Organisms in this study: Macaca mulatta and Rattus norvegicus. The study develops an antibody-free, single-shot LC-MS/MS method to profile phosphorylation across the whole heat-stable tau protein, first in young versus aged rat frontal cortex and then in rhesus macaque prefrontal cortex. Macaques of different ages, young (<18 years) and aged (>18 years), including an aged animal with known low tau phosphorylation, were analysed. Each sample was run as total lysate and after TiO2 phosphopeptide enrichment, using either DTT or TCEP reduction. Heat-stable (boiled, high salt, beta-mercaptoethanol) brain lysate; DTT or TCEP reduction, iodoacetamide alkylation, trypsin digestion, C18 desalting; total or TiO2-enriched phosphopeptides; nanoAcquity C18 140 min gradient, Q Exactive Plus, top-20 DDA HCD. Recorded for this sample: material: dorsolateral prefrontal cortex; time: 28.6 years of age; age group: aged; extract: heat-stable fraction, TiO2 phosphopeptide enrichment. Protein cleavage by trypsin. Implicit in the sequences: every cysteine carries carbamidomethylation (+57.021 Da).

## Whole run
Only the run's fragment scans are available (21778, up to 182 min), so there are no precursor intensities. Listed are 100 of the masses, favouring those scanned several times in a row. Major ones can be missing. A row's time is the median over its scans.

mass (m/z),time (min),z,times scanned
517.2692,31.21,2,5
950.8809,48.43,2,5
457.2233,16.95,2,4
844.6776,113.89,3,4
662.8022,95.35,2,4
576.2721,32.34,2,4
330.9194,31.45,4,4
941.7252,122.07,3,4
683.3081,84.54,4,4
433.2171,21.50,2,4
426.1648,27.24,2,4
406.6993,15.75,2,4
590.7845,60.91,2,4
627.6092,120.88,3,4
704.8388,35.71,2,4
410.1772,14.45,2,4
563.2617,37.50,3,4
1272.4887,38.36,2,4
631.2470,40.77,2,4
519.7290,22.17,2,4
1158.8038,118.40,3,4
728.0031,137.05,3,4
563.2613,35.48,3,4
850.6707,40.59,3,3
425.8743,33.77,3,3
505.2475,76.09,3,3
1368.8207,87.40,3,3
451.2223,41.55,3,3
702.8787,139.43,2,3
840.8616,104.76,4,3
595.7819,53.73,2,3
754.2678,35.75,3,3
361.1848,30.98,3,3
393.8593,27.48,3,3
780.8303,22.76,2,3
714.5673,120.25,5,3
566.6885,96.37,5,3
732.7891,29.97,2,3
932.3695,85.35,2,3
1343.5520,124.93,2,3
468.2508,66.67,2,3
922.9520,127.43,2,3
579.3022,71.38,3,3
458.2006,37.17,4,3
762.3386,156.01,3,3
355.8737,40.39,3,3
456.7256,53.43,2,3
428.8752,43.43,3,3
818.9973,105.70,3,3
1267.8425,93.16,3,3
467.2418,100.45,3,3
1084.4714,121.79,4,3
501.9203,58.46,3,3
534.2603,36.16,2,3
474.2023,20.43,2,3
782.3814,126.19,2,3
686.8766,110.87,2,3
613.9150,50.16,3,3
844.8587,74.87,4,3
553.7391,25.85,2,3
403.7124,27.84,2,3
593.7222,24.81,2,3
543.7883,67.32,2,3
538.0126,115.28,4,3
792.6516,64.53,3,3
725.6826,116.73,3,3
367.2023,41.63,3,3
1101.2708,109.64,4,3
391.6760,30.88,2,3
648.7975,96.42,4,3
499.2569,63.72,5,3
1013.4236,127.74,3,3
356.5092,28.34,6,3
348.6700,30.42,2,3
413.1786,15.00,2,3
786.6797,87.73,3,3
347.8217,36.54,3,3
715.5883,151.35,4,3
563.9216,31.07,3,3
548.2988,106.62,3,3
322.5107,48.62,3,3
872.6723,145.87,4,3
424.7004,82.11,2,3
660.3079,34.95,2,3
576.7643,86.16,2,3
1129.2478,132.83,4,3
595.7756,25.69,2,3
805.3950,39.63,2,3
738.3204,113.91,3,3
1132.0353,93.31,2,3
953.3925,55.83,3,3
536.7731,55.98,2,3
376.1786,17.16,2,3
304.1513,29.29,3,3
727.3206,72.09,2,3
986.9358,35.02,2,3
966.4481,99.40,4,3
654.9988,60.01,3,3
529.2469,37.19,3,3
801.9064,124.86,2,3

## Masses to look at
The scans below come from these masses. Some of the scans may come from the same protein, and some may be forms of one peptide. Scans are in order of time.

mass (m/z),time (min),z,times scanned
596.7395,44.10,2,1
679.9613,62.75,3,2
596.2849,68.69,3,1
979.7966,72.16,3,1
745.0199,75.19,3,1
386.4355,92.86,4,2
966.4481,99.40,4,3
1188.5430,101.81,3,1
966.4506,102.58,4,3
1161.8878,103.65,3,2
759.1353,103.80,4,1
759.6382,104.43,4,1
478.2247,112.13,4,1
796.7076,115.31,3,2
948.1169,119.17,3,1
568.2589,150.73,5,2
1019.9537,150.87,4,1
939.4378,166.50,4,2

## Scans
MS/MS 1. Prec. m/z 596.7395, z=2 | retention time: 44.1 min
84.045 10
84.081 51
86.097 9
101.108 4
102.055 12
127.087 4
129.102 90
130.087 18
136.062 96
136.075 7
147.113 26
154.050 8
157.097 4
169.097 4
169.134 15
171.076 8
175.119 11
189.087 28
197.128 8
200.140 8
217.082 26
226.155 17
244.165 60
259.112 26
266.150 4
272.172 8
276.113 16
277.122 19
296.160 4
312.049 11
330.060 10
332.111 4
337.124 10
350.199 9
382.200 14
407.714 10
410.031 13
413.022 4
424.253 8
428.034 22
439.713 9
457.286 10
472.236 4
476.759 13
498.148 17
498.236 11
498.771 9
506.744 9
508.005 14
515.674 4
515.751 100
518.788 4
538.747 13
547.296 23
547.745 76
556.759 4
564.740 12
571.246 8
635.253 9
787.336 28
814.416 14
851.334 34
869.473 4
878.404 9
Annotation:
ion	m/z
y1 +K	147.113
y2 +P	244.165
b2 +SE	217.082
b3 +D	332.111
b5 +M[+15.9949]R	635.253
y1-H2O	129.102
y1-NH3	130.087
y2-H2O	226.155
y6-H3PO4++	382.200
y7-H3PO4++	439.713
b5-CH4SO	571.246
b7-H3PO4	851.334
a2	189.087
precursor-H3PO4++	547.745
precursor-CH4SO++	564.740
imm(E-H2O)	84.045
imm(K-NH3)	84.081
imm(K)	101.108
imm(E)	102.055
Top hit: SEDM[+15.9949]RFS[+79.9663]PK (confidence 0.99)
Source protein: TP53-binding protein 1 (TP53BP1, H9EW55)

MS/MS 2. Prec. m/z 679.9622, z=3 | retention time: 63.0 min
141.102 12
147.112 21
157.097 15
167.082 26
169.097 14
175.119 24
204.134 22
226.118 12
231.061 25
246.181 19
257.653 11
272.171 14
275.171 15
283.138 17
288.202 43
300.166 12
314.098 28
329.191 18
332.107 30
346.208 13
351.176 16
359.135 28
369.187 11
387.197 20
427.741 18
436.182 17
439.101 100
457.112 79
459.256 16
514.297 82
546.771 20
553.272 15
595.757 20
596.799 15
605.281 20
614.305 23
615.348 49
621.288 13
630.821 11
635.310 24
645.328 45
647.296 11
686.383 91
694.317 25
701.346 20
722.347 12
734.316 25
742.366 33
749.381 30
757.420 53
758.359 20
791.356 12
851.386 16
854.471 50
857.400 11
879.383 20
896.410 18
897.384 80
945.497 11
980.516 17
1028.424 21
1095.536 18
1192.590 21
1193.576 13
Annotation:
ion	m/z
y1 +R	175.119
y2 +I	288.202
y4 +PE	514.297
y4++	257.653
y5 +T	615.348
y6 +A	686.383
y7 +A	757.420
y8 +P	854.471
y8++	427.741
y13++	694.317
b3 +GNK	300.166
b4 +S	387.197
y10-H3PO4	980.516
y11-H3PO4	1095.536
y12-H3PO4	1192.590
y12-H3PO4++	596.799
y13-H3PO4++	645.328
b3-NH3	283.138
b4-H2O	369.187
b6-H3PO4	553.272
a3	272.171
precursor-H3PO4+++	647.296
Top hit: GNKSPS[+79.9663]PPDGS[+79.9663]PAATPEIR (confidence 0.85) / GNKS[+79.9663]PSPPDGS[+79.9663]PAATPEIR (confidence 0.15)
The fragments leave the site open.
Source protein: Myc box-dependent-interacting protein 1 (EGK_05768, G7NB43)

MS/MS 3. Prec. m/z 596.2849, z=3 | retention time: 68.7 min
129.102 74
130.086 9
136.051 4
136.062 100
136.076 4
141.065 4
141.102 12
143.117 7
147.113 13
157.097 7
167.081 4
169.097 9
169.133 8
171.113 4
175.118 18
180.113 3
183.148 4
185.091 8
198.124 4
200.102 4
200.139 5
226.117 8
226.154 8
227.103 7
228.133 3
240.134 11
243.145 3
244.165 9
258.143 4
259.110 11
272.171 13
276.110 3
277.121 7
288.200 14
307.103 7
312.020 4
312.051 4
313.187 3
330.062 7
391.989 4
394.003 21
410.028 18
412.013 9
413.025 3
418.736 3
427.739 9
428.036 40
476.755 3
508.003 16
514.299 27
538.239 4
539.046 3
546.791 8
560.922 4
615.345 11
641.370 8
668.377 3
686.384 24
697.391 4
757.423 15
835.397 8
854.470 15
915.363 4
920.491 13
Relative to scan 2, the neutral mass is about 251.03 Da lighter. Recurring here: scan 2's y1, y2, y4, y5, y6, y7, y8 and y8++.
Annotation:
ion	m/z
y1 +R	175.118
y2 +I	288.200
y4 +PE	514.299
y5 +T	615.345
y6 +A	686.384
y7 +A	757.423
y8 +P	854.470
y8++	427.739
b3 +KSP	313.187
b3++	157.097
y6-H2O	668.377
y8-H2O++	418.736
b2-H2O	198.124
b5-H3PO4++	240.134
b9-H3PO4	835.397
b9-H2O	915.363
Top hit: KSPS[+79.9663]PPDGSPAATPEIR (confidence 0.80) / KSPSPPDGS[+79.9663]PAATPEIR (confidence 0.10) / KS[+79.9663]PSPPDGSPAATPEIR (confidence 0.05)
The fragments leave the site open.
Source protein: Myc box-dependent-interacting protein 1 (EGK_05768, G7NB43)

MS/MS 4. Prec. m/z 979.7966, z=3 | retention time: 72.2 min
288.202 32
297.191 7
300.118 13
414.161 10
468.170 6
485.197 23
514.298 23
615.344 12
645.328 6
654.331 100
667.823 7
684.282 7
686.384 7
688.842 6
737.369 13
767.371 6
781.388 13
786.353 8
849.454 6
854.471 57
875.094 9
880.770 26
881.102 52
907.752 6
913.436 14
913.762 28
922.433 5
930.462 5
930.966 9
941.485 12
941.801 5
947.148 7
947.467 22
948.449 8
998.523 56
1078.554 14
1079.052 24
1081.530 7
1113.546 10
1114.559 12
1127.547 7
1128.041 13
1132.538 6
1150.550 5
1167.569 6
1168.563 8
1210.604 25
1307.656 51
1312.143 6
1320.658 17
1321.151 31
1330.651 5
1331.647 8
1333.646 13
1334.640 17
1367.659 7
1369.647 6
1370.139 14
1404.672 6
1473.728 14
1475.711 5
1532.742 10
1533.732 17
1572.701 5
Against scan 2, the neutral mass is about 899.50 Da heavier. The peaks in common include scan 2's y2, y4, y5, y6 and y8.
Annotation:
ion	m/z
y2 +IR	288.202
y4 +PE	514.298
y5 +T	615.344
y6 +A	686.384
y8 +PA	854.471
y10 +GS	998.523
y11 +D	1113.546
y12 +P	1210.604
y13 +P	1307.656
y13++	654.331
y15++ +PS[+79.9663]	786.353
y22++	1127.547
y27++	1369.647
y13-H2O++	645.328
y14-H3PO4++	688.842
y15-H3PO4	1473.728
y15-H3PO4++	737.369
y19-H3PO4++	930.462
y22-H3PO4++	1078.554
y27-H3PO4++	1320.658
b16-H3PO4	1532.742
int. PAK	297.191
int. PSD	300.118
int. PSDN	414.161
int. PSDNA	485.197
y19-H3PO4++ M+1	930.966
y22-H3PO4++ M+1	1079.052
y11 M+1	1114.559
y22++ M+1	1128.041
y27-H3PO4++ M+1	1321.151
y27++ M+1	1370.139
b16-H3PO4 M+1	1533.732
Top hit: AQPSDNAPAKGNKSPS[+79.9663]PPDGSPAATPEIR (confidence 0.98)
Source protein: Myc box-dependent-interacting protein 1 (EGK_05768, G7NB43)

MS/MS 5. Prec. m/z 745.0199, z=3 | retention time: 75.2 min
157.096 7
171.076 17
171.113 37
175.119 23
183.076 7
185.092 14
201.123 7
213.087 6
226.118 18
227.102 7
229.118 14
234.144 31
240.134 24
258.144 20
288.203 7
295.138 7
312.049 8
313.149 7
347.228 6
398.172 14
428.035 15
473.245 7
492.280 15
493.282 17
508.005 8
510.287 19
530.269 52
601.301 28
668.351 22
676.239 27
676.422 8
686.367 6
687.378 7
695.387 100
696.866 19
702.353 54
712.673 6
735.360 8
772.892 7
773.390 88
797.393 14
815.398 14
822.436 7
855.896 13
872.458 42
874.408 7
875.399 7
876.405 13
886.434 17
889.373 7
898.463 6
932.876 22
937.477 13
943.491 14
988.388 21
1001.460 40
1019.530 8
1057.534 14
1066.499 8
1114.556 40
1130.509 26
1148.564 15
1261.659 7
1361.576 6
Annotation:
ion	m/z
y1 +R	175.119
y5	473.245
y6 +G	530.269
y7 +A	601.301
y8 +T	702.353
y9 +A	773.390
y10 +V	872.458
y11 +A	943.491
y13 +GG	1057.534
y14 +G	1114.556
b15	1361.576
b4-H2O	398.172
b10-H2O	988.388
int. PAG	226.118
Top hit: RN[+0.9840]GSPTPAGS[+79.9663]LGGGAVATAGGPGSR (confidence 0.40) / RNGS[+79.9663]PTPAGSLGGGAVATAGGPGSR as its M+1 isotope (confidence 0.30) / RNGSPT[+79.9663]PAGSLGGGAVATAGGPGSR as its M+1 isotope (confidence 0.20)
Source protein: Family with sequence similarity 117 member B (FAM117B, F7H8Y5)

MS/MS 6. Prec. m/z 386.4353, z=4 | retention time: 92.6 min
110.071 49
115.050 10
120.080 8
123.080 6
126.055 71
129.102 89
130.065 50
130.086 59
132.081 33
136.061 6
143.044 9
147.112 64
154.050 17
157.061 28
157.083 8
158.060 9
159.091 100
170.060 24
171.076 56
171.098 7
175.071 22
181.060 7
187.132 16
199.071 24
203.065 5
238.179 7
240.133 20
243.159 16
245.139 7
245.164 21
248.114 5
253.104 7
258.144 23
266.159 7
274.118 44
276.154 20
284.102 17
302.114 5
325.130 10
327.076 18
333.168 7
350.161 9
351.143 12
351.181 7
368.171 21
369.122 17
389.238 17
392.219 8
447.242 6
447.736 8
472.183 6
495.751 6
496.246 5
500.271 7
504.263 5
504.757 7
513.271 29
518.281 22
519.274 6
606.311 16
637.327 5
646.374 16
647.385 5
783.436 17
Annotation:
ion	m/z
y1 +K	147.112
y2 +E	276.154
y3 +L	389.238
y4 +E	518.281
y5 +K	646.374
y6 +H	783.436
y6++	392.219
y8++ +NQ	513.271
y9++ +W	606.311
y1-H2O	129.102
y1-NH3	130.086
y2-H2O	258.144
y4-H2O	500.271
y7-H2O++	447.242
y7-NH3++	447.736
y8-H2O++	504.263
y8-NH3++	504.757
b2-H2O	199.071
imm(H)	110.071
imm(W)	159.091
Top hit: ESDWNQHKELEK (confidence 0.99)
Source protein: Myc box-dependent-interacting protein 1 (EGK_05768, G7NB43)

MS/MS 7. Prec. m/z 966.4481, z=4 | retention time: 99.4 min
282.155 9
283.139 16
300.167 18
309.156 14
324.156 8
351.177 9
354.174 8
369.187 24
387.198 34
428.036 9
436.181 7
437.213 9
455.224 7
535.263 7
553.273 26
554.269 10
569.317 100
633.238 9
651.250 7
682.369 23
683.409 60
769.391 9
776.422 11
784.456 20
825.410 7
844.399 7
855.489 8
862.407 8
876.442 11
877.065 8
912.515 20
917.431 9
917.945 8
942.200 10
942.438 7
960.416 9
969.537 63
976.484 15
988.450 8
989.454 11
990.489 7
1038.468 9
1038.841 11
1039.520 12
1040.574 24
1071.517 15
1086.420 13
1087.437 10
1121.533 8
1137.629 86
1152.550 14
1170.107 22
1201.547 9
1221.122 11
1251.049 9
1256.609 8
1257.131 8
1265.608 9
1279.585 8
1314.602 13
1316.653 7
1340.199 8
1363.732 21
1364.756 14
Against scan 2, the neutral mass is about 1824.90 Da heavier. Recurring here: scan 2's b3 and b4. Shifted by that mass, divided by the ion's charge: scan 2's y4++ to 1170.107 (y23++ here), y8++ to 1340.199 (y27++ here).
Annotation:
ion	m/z
y7	683.409
y8 +T	784.456
y9 +A	855.489
y10 +G	912.515
y11 +G	969.537
y12 +A	1040.574
y13 +P	1137.629
y13++	569.317
y15 +PE	1363.732
y15++	682.369
y23++	1170.107
y27++	1340.199
y32+++	1071.517
b3 +GNK	300.167
b4 +S	387.198
b6 +PS[+79.9663]	651.250
b3-H2O	282.155
b3-NH3	283.139
b4-H2O	369.187
b6-H3PO4	553.273
b6-H2O	633.238
b9-H3PO4	862.407
b11-H3PO4	1086.420
b23-H3PO4++	1201.547
b25-H3PO4++	1314.602
int. PEP	324.156
int. PAGGA	354.174
int. PAGGAT	455.224
Top hit: GNKSPS[+79.9663]PPDGS[+79.9663]PAATPEIRVN[+0.9840]HEPEPAGGATPGATLPK (confidence 0.90)
Source protein: Myc box-dependent-interacting protein 1 (EGK_05768, G7NB43)

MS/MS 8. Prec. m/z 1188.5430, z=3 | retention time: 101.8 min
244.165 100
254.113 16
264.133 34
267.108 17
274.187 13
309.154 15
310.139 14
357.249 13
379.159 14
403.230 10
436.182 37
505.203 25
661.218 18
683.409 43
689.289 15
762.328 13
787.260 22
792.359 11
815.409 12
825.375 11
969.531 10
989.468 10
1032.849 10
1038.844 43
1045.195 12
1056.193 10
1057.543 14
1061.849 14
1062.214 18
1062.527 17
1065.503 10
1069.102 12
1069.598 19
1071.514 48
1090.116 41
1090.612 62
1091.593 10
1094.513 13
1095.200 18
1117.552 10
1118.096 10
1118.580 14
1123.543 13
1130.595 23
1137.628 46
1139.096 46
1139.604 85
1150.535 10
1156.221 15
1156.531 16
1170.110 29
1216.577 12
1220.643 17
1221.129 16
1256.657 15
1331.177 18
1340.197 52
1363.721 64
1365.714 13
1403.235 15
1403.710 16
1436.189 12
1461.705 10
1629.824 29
Against scan 7, the neutral mass is about 299.16 Da lighter. Shared peaks include that scan's y7, y11, y13, y15, y23++ and y32+++.
Annotation:
ion	m/z
y2 +PK	244.165
y3 +L	357.249
y7	683.409
y11	969.531
y13 +PA	1137.628
y15 +PE	1363.721
y17 +HE	1629.824
y17++	815.409
y23++	1170.110
y32+++	1071.514
b6	661.218
y27-H3PO4++	1331.177
b3-H3PO4	254.113
b8-H2O	787.260
int. PPD	310.139
Top hit: S[+79.9663]PSPPDGSPAAT[+79.9663]PEIRVN[+0.9840]HEPEPAGGATPGATLPK (confidence 0.70) / S[+79.9663]PSPPDGS[+79.9663]PAATPEIRVNHEPEPAGGATPGATLPK as its M+1 isotope (confidence 0.10)
Source protein: Myc box-dependent-interacting protein 1 (EGK_05768, G7NB43)

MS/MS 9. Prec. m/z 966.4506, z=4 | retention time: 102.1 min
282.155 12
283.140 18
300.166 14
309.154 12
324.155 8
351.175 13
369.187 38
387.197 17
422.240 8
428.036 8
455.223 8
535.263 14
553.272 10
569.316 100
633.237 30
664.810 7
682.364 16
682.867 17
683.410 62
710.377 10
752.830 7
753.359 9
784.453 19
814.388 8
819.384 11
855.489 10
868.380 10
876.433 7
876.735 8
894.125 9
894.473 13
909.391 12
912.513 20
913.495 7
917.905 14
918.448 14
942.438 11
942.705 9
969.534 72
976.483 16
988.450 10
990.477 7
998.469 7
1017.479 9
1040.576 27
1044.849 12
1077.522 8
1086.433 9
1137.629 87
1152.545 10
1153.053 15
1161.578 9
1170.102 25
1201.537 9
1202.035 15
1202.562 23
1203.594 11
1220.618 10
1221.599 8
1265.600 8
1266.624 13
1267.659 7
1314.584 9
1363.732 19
Annotation:
ion	m/z
y7	683.410
y8 +T	784.453
y9 +A	855.489
y10 +G	912.513
y11 +G	969.534
y12 +A	1040.576
y13 +P	1137.629
y13++	569.316
y15 +PE	1363.732
y15++	682.364
y23++	1170.102
b3 +GNK	300.166
b4 +S	387.197
b25+++	909.391
y23-NH3++	1161.578
b3-H2O	282.155
b3-NH3	283.140
b4-H2O	369.187
b6-H2O	553.272
b11-H2O	1086.433
b23-H3PO4++	1201.537
b25-H3PO4++	1314.584
int. PEP	324.155
int. PAGGAT	455.223
int. PEIRVN[+0.9840]	710.377
y15++ M+1	682.867
b23-H3PO4++ M+1	1202.035
Top hit: GNKSPSPPDGS[+79.9663]PAAT[+79.9663]PEIRVN[+0.9840]HEPEPAGGATPGATLPK (confidence 0.45) / GNKSPS[+79.9663]PPDGS[+79.9663]PAATPEIRVNHEPEPAGGATPGATLPK as its M+1 isotope (confidence 0.30) / GNKSPS[+79.9663]PPDGSPAAT[+79.9663]PEIRVNHEPEPAGGATPGATLPK as its M+1 isotope (confidence 0.05) / GNKS[+79.9663]PSPPDGS[+79.9663]PAATPEIRVNHEPEPAGGATPGATLPK as its M+1 isotope (confidence 0.05)
Source protein: Myc box-dependent-interacting protein 1 (EGK_05768, G7NB43)

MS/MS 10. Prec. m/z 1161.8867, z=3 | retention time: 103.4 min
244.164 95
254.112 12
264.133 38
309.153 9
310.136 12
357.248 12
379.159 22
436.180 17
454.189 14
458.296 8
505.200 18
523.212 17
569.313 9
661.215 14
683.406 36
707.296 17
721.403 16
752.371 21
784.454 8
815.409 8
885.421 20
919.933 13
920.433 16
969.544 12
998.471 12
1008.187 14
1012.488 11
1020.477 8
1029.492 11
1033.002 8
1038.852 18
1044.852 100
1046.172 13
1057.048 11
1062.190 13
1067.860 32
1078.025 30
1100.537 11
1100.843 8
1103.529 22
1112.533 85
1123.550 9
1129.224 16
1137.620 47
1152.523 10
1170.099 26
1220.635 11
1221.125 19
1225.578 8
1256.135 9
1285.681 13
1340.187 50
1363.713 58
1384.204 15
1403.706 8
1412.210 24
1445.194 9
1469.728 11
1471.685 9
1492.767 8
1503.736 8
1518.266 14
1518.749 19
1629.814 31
Against scan 7, the neutral mass is about 379.13 Da lighter. Recurring here: scan 7's y7, y8, y13, y13++, y15 and y23++.
Annotation:
ion	m/z
y2 +PK	244.164
y3 +L	357.248
y4 +T	458.296
y7 +PGA	683.406
y8 +T	784.454
y13	1137.620
y13++	569.313
y15 +PE	1363.713
y16 +E	1492.767
y17 +H	1629.814
y17++	815.409
y21++	1057.048
y23++ +PE	1170.099
b3-H2O	254.112
b8-H2O	707.296
precursor-H3PO4+++	1129.224
int. PPD	310.136
int. PPDGS	454.189
Top hit: SPSPPDGSPAAT[+79.9663]PEIRVN[+0.9840]HEPEPAGGATPGATLPK (confidence 0.50) / S[+79.9663]PSPPDGSPAATPEIRVNHEPEPAGGATPGATLPK as its M+1 isotope (confidence 0.35)
Source protein: Myc box-dependent-interacting protein 1 (EGK_05768, G7NB43)

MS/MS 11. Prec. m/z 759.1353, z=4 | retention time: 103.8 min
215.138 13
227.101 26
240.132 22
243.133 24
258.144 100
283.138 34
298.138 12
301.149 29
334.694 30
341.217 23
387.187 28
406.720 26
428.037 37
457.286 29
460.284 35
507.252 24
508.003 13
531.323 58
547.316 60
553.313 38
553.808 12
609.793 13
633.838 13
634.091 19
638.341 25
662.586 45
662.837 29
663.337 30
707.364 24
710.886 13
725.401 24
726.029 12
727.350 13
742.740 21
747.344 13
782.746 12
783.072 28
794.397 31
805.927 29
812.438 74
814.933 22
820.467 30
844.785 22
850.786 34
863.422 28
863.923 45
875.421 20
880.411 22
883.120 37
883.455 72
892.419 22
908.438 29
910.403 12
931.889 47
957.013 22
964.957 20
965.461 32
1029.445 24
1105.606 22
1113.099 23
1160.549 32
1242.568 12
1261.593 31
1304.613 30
Annotation:
ion	m/z
y4	460.284
y5 +A	531.323
y6++ +H	334.694
y7 +G	725.401
y8 +S	812.438
y8++	406.720
y11 +PPV	1105.606
y11++	553.313
y16++	820.467
y16+++	547.316
y19++ +GSE	957.013
y19+++	638.341
y22++ +PSK	1113.099
y26+++	883.120
b3 +SGL	258.144
b4 +E	387.187
b19++	964.957
b27+++	892.419
b3-H2O	240.132
int. EPA	298.138
y26+++ M+1	883.455
b19++ M+1	965.461
Top hit: SGLEPASS[+79.9663]PSKGSEPRPLAPPVSGHATIAR (confidence 0.70) / SGLEPAS[+79.9663]SPSKGSEPRPLAPPVSGHATIAR (confidence 0.15)
The fragments leave the site open.
Source protein: Nuclear receptor corepressor 2 (NCOR2, F7GMR8)

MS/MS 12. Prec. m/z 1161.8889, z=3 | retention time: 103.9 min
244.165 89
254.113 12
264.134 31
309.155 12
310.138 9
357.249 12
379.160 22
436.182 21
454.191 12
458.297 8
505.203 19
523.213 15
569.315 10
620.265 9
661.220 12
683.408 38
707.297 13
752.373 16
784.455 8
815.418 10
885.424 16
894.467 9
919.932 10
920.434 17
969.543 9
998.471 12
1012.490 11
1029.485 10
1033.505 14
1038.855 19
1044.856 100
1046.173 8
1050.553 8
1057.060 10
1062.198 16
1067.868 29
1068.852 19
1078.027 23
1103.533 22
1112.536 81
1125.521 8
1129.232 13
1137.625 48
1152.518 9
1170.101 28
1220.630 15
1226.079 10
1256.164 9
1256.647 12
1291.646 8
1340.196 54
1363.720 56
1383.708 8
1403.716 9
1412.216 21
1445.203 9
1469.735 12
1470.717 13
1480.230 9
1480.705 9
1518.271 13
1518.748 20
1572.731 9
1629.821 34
Compared with scan 7, this peptide measures about 379.12 Da lighter. Recurring here: that scan's y7, y8, y11, y13, y13++, y15, y23++ and y27++.
Annotation:
ion	m/z
y2 +PK	244.165
y3 +L	357.249
y4 +T	458.297
y7 +PGA	683.408
y8 +T	784.455
y11 +GGA	969.543
y13 +PA	1137.625
y13++	569.315
y15 +PE	1363.720
y17 +HE	1629.821
y17++	815.418
y21++	1057.060
y23++ +PE	1170.101
y24++ +T	1220.630
y26++ +AA	1291.646
y27++ +P	1340.196
y28++ +S	1383.708
y29++ +G	1412.216
y30++ +D	1469.735
y31++ +P	1518.271
y32+++ +P	1044.856
b6	661.220
y29-NH3++	1403.716
b3-H3PO4	254.113
b7-H3PO4	620.265
b8-H3PO4	707.297
precursor-H3PO4+++	1129.232
int. PPD	310.138
int. PPDGS	454.191
Top hit: S[+79.9663]PSPPDGSPAATPEIRVN[+0.9840]HEPEPAGGATPGATLPK (confidence 0.90)
Source protein: Myc box-dependent-interacting protein 1 (EGK_05768, G7NB43)

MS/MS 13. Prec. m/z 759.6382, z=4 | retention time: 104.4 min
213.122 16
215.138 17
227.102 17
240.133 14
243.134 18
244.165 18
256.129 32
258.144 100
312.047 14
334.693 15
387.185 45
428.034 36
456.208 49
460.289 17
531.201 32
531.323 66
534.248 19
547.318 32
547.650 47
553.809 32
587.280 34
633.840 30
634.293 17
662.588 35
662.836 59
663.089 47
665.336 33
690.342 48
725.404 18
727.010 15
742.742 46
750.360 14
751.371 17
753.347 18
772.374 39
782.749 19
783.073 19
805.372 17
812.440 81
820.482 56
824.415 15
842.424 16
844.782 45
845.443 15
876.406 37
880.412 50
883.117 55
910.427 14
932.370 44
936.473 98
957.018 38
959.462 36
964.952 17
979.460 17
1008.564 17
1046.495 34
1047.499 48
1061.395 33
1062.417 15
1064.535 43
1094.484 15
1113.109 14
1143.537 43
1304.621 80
Annotation:
ion	m/z
y4	460.289
y5 +A	531.323
y6++ +H	334.693
y7 +G	725.404
y8 +S	812.440
y10 +PV	1008.564
y16++	820.482
y16+++	547.318
y19++ +GSE	957.018
y22++ +PSK	1113.109
y26+++	883.117
b3 +SGL	258.144
b4 +E	387.185
b19++	964.952
b3-H2O	240.133
int. PAS	256.129
y16+++ M+1	547.650
Top hit: SGLEPASS[+79.9663]PSKGSEPRPLAPPVSGHATIAR as its M+2 isotope (confidence 0.70) / SGLEPAS[+79.9663]SPSKGSEPRPLAPPVSGHATIAR as its M+2 isotope (confidence 0.15)
The fragments leave the site open.
Source protein: Nuclear receptor corepressor 2 (NCOR2, F7GMR8)

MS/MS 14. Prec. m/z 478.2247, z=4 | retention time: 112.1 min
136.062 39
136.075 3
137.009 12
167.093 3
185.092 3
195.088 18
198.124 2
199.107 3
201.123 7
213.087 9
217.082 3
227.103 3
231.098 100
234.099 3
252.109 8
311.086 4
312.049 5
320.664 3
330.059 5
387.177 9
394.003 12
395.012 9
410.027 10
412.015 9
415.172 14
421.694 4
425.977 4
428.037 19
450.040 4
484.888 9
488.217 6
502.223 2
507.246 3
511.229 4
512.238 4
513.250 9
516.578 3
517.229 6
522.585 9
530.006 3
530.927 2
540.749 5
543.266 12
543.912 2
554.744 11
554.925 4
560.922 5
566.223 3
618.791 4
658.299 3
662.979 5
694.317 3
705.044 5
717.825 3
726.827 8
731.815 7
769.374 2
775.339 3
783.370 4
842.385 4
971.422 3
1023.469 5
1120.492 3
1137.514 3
Annotation:
ion	m/z
y2 +PD	231.098
b2 +HG	195.088
b3 +G	252.109
b4 +Y	415.172
b5 +K	543.266
b6++ +P	320.664
b8 +SD	842.385
b8++	421.694
b9 +E	971.422
b10++ +H	554.744
b11++ +K	618.791
b13++ +TD	726.827
b13+++	484.888
b14++ +L	783.370
b14+++	522.585
y2-H2O	213.087
b3-H2O	234.099
b13-H2O++	717.825
a2	167.093
a4	387.177
int. PS	185.092
int. TD	217.082
int. PSDEH	566.223
int. PSDEHK	694.317
imm(Y)	136.075
Top hit: HGGYKPSDEHKTDLNPD (confidence 0.99)
Source protein: Creatine kinase B-type (CKB, A0A1D5RHN0)

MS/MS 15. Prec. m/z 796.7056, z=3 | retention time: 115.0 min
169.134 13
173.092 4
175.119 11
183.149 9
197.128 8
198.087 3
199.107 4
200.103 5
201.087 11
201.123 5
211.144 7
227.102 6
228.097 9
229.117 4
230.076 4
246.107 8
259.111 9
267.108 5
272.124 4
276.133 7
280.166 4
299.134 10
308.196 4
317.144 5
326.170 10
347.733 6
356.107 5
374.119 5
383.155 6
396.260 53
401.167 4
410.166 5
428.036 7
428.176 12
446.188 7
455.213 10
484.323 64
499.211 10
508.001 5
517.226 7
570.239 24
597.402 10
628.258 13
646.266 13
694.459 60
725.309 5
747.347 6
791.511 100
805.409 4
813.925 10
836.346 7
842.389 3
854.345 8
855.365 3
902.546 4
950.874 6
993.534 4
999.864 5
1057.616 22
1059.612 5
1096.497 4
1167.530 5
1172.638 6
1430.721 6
Annotation:
ion	m/z
y1 +R	175.119
y4 +PLV	484.323
y5 +L	597.402
y6 +P	694.459
y6++	347.733
y7 +P	791.511
y7++	396.260
b3 +SGT	246.107
b4 +A	317.144
b5 +E	446.188
b6 +A	517.226
b7 +E	646.266
b9 +PV	842.389
y8-NH3	902.546
b3-H2O	228.097
b4-H2O	299.134
b5-H2O	428.176
b6-H2O	499.211
b7-H2O	628.258
b8-H2O	725.309
int. PV-CO	169.134
int. TA	173.092
int. PL-CO	183.149
int. PV	197.128
int. EP-CO	199.107
int. AE	201.087
int. VE-CO	201.123
int. PL	211.144
int. EP	227.102
int. VE	229.117
int. AEA	272.124
int. PPL	308.196
int. EPV	326.170
int. EED-H2O	356.107
int. EED	374.119
int. AEAE	401.167
int. EPVE	455.213
int. PVEED	570.239
Top hit: SGTAEAEPVEEDS[+79.9663]SQPPLPLVR (confidence 0.55) / SGTAEAEPVEEDSS[+79.9663]QPPLPLVR (confidence 0.40)
The fragments leave the site open.
Source protein: TP53-binding protein 1 (TP53BP1, H9EW55)

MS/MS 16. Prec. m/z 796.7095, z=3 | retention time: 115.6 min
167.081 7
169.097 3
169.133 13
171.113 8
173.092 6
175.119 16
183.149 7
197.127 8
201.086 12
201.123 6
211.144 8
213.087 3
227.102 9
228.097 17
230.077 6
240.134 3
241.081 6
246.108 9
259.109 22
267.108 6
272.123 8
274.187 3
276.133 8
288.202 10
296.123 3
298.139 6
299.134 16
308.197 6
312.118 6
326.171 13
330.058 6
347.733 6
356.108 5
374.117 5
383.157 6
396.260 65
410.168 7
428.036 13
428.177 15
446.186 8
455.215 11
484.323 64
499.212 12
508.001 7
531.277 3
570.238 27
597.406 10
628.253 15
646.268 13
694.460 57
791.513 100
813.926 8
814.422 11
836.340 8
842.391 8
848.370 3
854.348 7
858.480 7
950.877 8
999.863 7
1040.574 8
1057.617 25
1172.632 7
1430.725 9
Annotation:
ion	m/z
y1 +R	175.119
y2 +V	274.187
y4 +PL	484.323
y5 +L	597.406
y6 +P	694.460
y6++	347.733
y7 +P	791.513
y7++	396.260
b3 +SGT	246.108
b5 +AE	446.186
b7 +AE	646.268
b9 +PV	842.391
b3-H2O	228.097
b4-H2O	299.134
b5-H2O	428.177
b6-H2O	499.212
b7-H2O	628.253
int. PV-CO	169.133
int. TA	173.092
int. PL-CO	183.149
int. PV	197.127
int. AE	201.086
int. PL	211.144
int. EP	227.102
int. AEA	272.123
int. AEP	298.139
int. PPL	308.197
int. EPV	326.171
int. EED-H2O	356.108
int. EED	374.117
int. EPVE	455.215
int. PVEED	570.238
Top hit: SGTAEAEPVEEDS[+79.9663]SQPPLPLVR (confidence 0.55) / SGTAEAEPVEEDSS[+79.9663]QPPLPLVR (confidence 0.35)
The fragments leave the site open.
Source protein: TP53-binding protein 1 (TP53BP1, H9EW55)

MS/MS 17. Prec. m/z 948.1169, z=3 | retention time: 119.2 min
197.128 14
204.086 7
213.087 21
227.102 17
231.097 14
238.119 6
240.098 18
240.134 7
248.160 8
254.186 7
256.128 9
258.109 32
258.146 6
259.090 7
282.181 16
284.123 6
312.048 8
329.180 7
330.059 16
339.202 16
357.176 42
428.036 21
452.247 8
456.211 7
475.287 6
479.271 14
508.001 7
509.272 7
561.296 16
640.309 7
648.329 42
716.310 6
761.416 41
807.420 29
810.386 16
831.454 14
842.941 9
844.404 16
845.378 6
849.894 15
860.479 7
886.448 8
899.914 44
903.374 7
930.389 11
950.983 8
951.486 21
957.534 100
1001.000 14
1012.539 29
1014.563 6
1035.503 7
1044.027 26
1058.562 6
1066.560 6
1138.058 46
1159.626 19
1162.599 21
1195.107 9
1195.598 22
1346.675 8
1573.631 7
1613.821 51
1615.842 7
Annotation:
ion	m/z
y7	831.454
y11	1346.675
y14 +PAV	1613.821
y14++	807.420
y15++ +A	842.941
y16++ +S	886.448
y17++ +E	950.983
y19++ +SV	1044.027
y21++ +GM	1138.058
y2-NH3	258.146
y19-NH3++	1035.503
b3-H3PO4	258.109
b4-H3PO4	357.176
int. SAP-H2O	238.119
int. APA	240.134
int. SAP	256.128
int. APAV	339.202
Top hit: TSS[+79.9663]VLGMSVESAPAVEEEKGEELKQK (confidence 0.40) / T[+79.9663]SSVLGMSVESAPAVEEEKGEELKQK (confidence 0.35) / TS[+79.9663]SVLGMSVESAPAVEEEKGEELKQK (confidence 0.15)
The fragments leave the site open.
Source protein: TP53-binding protein 1 (TP53BP1, H9EW55)

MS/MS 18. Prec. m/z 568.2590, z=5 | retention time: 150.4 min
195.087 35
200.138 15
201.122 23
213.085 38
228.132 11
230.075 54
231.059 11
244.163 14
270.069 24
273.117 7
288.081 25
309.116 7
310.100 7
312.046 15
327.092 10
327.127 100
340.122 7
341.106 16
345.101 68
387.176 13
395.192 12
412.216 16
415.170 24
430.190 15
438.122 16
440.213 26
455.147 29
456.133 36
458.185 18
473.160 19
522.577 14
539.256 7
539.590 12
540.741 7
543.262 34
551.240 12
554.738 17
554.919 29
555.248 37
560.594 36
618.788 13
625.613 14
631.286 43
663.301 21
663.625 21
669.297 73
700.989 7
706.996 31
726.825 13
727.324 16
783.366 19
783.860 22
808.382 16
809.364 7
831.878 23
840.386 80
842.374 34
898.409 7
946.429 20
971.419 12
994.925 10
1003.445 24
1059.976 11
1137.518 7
Relative to scan 14, the neutral mass is about 927.39 Da heavier. The peaks in common include scan 14's b5, b8, b9, b10++, b11++, b13++, b14++ and b14+++.
Annotation:
ion	m/z
b2 +HG	195.087
b4 +GY	415.170
b5 +K	543.262
b8 +PSD	842.374
b9 +E	971.419
b10++ +H	554.738
b11++ +K	618.788
b13++ +TD	726.825
b14++ +L	783.366
b14+++	522.577
b15++ +N	840.386
b15+++	560.594
b17++ +PD	946.429
b17+++	631.286
b18++ +N	1003.445
b18+++	669.297
b19++ +L	1059.976
b19+++	706.996
b15-NH3++	831.878
b18-NH3++	994.925
a4	387.176
int. GGD	230.075
int. GDD	288.081
int. NPD	327.127
int. GGDD	345.101
int. DLNP	440.213
b13++ M+1	727.324
Top hit: HGGYKPSDEHKTDLNPDNLQGGDDLD (confidence 0.99)
Source protein: Creatine kinase B-type (CKB, A0A1D5RHN0)

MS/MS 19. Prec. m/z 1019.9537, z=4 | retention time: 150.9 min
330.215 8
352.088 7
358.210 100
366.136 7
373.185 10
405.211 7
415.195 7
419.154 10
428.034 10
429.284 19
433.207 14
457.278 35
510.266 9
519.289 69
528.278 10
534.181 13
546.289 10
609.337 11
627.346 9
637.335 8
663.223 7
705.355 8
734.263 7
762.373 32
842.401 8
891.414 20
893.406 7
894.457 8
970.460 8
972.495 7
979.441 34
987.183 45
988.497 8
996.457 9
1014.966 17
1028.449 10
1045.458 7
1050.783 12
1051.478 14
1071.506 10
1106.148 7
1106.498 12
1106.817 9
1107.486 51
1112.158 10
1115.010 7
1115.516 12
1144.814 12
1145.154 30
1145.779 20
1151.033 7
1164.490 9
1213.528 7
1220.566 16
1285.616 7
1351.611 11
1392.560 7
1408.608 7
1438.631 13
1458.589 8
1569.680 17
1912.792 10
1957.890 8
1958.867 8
Annotation:
ion	m/z
y4	519.289
y6 +GE	705.355
y7 +G	762.373
y8 +E	891.414
y10 +SE	1107.486
y11 +L	1220.566
y12 +M	1351.611
y13 +S	1438.631
y14 +M	1569.680
y17 +PMD	1912.792
y30+++	1144.814
b4	433.207
b5 +I	546.289
y3-NH3	405.211
b4-H2O	415.195
b5-H2O	528.278
b6-H2O	627.346
int. PSS[+79.9663]	352.088
int. PFI	358.210
int. PFQ	373.185
int. PFIV	457.278
y30+++ M+1	1145.154
Top hit: STPFIVPSS[+79.9663]PTEQEGRQDKPMDMSMLSEEGGEPFQK (confidence 0.65) / STPFIVPS[+79.9663]SPTEQEGRQDKPMDMSMLSEEGGEPFQK (confidence 0.15) / STPFIVPSSPT[+79.9663]EQEGRQDKPMDMSMLSEEGGEPFQK (confidence 0.10)
The fragments leave the site open.
Source protein: TP53-binding protein 1 (TP53BP1, H9EW55)

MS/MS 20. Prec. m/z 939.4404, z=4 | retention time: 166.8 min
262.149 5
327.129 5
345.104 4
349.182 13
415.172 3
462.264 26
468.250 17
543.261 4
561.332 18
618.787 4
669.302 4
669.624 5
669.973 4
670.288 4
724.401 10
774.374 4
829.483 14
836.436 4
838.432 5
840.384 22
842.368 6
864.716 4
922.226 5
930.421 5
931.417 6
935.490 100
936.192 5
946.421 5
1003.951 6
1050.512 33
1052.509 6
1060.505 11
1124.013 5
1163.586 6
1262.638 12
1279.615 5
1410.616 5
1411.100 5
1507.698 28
Annotation:
ion	m/z
y2 +SR	262.149
y3 +S	349.182
y4 +L	462.264
y5 +V	561.332
y6 +Y	724.401
y7 +N	838.432
y8 +P	935.490
y8++	468.250
y9 +D	1050.512
y10 +L	1163.586
y14	1507.698
b4	415.172
b5 +K	543.261
b8 +PSD	842.368
b11++ +EHK	618.787
b15++	840.384
b17++ +PD	946.421
b18+++ +N	669.302
b20++ +LQ	1124.013
b14-H2O++	774.374
int. NPD	327.129
int. GGDD	345.104
Top hit: HGGYKPSDEHKTDLNPDNLQGGDDLDPNYVLSSR as its M+1 isotope (confidence 0.70) / HGGYKPSDEHKTDLNPDN[+0.9840]LQGGDDLDPNYVLSSR (confidence 0.15)
Deamidation and a 13C precursor both add about 1 Da.
Source protein: Creatine kinase B-type (CKB, A0A1D5RHN0)

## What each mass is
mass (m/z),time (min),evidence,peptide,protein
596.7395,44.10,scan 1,SEDM[+15.9949]RFS[+79.9663]PK,TP53BP1
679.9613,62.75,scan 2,GNKSPS[+79.9663]PPDGS[+79.9663]PAATPEIR (site uncertain),Myc box-dependent-interacting protein 1 (G7NB43)
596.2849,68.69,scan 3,KSPS[+79.9663]PPDGSPAATPEIR (site uncertain),Myc box-dependent-interacting protein 1 (G7NB43)
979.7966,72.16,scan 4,AQPSDNAPAKGNKSPS[+79.9663]PPDGSPAATPEIR,Myc box-dependent-interacting protein 1 (G7NB43)
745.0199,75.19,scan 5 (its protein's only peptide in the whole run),RN[+0.9840]GSPTPAGS[+79.9663]LGGGAVATAGGPGSR (modification uncertain),FAM117B (rests on one peptide)
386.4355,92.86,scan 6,ESDWNQHKELEK,Myc box-dependent-interacting protein 1 (G7NB43)
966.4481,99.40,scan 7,GNKSPS[+79.9663]PPDGS[+79.9663]PAATPEIRVN[+0.9840]HEPEPAGGATPGATLPK,Myc box-dependent-interacting protein 1 (G7NB43)
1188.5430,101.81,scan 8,S[+79.9663]PSPPDGSPAAT[+79.9663]PEIRVN[+0.9840]HEPEPAGGATPGATLPK (modification uncertain),Myc box-dependent-interacting protein 1 (G7NB43)
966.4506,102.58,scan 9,GNKSPSPPDGS[+79.9663]PAAT[+79.9663]PEIRVN[+0.9840]HEPEPAGGATPGATLPK (modification uncertain),Myc box-dependent-interacting protein 1 (G7NB43)
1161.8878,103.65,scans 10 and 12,S[+79.9663]PSPPDGSPAATPEIRVN[+0.9840]HEPEPAGGATPGATLPK,Myc box-dependent-interacting protein 1 (G7NB43)
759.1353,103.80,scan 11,SGLEPASS[+79.9663]PSKGSEPRPLAPPVSGHATIAR (site uncertain),NCOR2
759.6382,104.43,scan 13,SGLEPASS[+79.9663]PSKGSEPRPLAPPVSGHATIAR as its M+2 isotope (site uncertain),NCOR2
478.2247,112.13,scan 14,HGGYKPSDEHKTDLNPD,CKB
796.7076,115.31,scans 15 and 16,SGTAEAEPVEEDS[+79.9663]SQPPLPLVR (site uncertain),TP53BP1
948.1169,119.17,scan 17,TSS[+79.9663]VLGMSVESAPAVEEEKGEELKQK (site uncertain),TP53BP1
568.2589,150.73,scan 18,HGGYKPSDEHKTDLNPDNLQGGDDLD,CKB
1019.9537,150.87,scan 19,STPFIVPSS[+79.9663]PTEQEGRQDKPMDMSMLSEEGGEPFQK (site uncertain),TP53BP1
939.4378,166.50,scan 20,HGGYKPSDEHKTDLNPDNLQGGDDLDPNYVLSSR as its M+1 isotope (uncertain),CKB

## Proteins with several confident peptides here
- Scans 1, 15, 16, 17 and 19: 4 peptides of TP53-binding protein 1 (TP53BP1, H9EW55). These scans cover residues 122-147, 264-272, 377-412 and 823-844 of its 1977 residues.
- Scans 2, 3, 4, 6, 7, 8, 9, 10 and 12: 6 peptides of Myc box-dependent-interacting protein 1 (EGK_05768, G7NB43). These scans cover residues 283-330 and 568-579 of its 593 residues.
- Scans 14, 18 and 20: 3 peptides of Creatine kinase B-type (CKB, A0A1D5RHN0). These scans cover residues 109-142 of its 393 residues.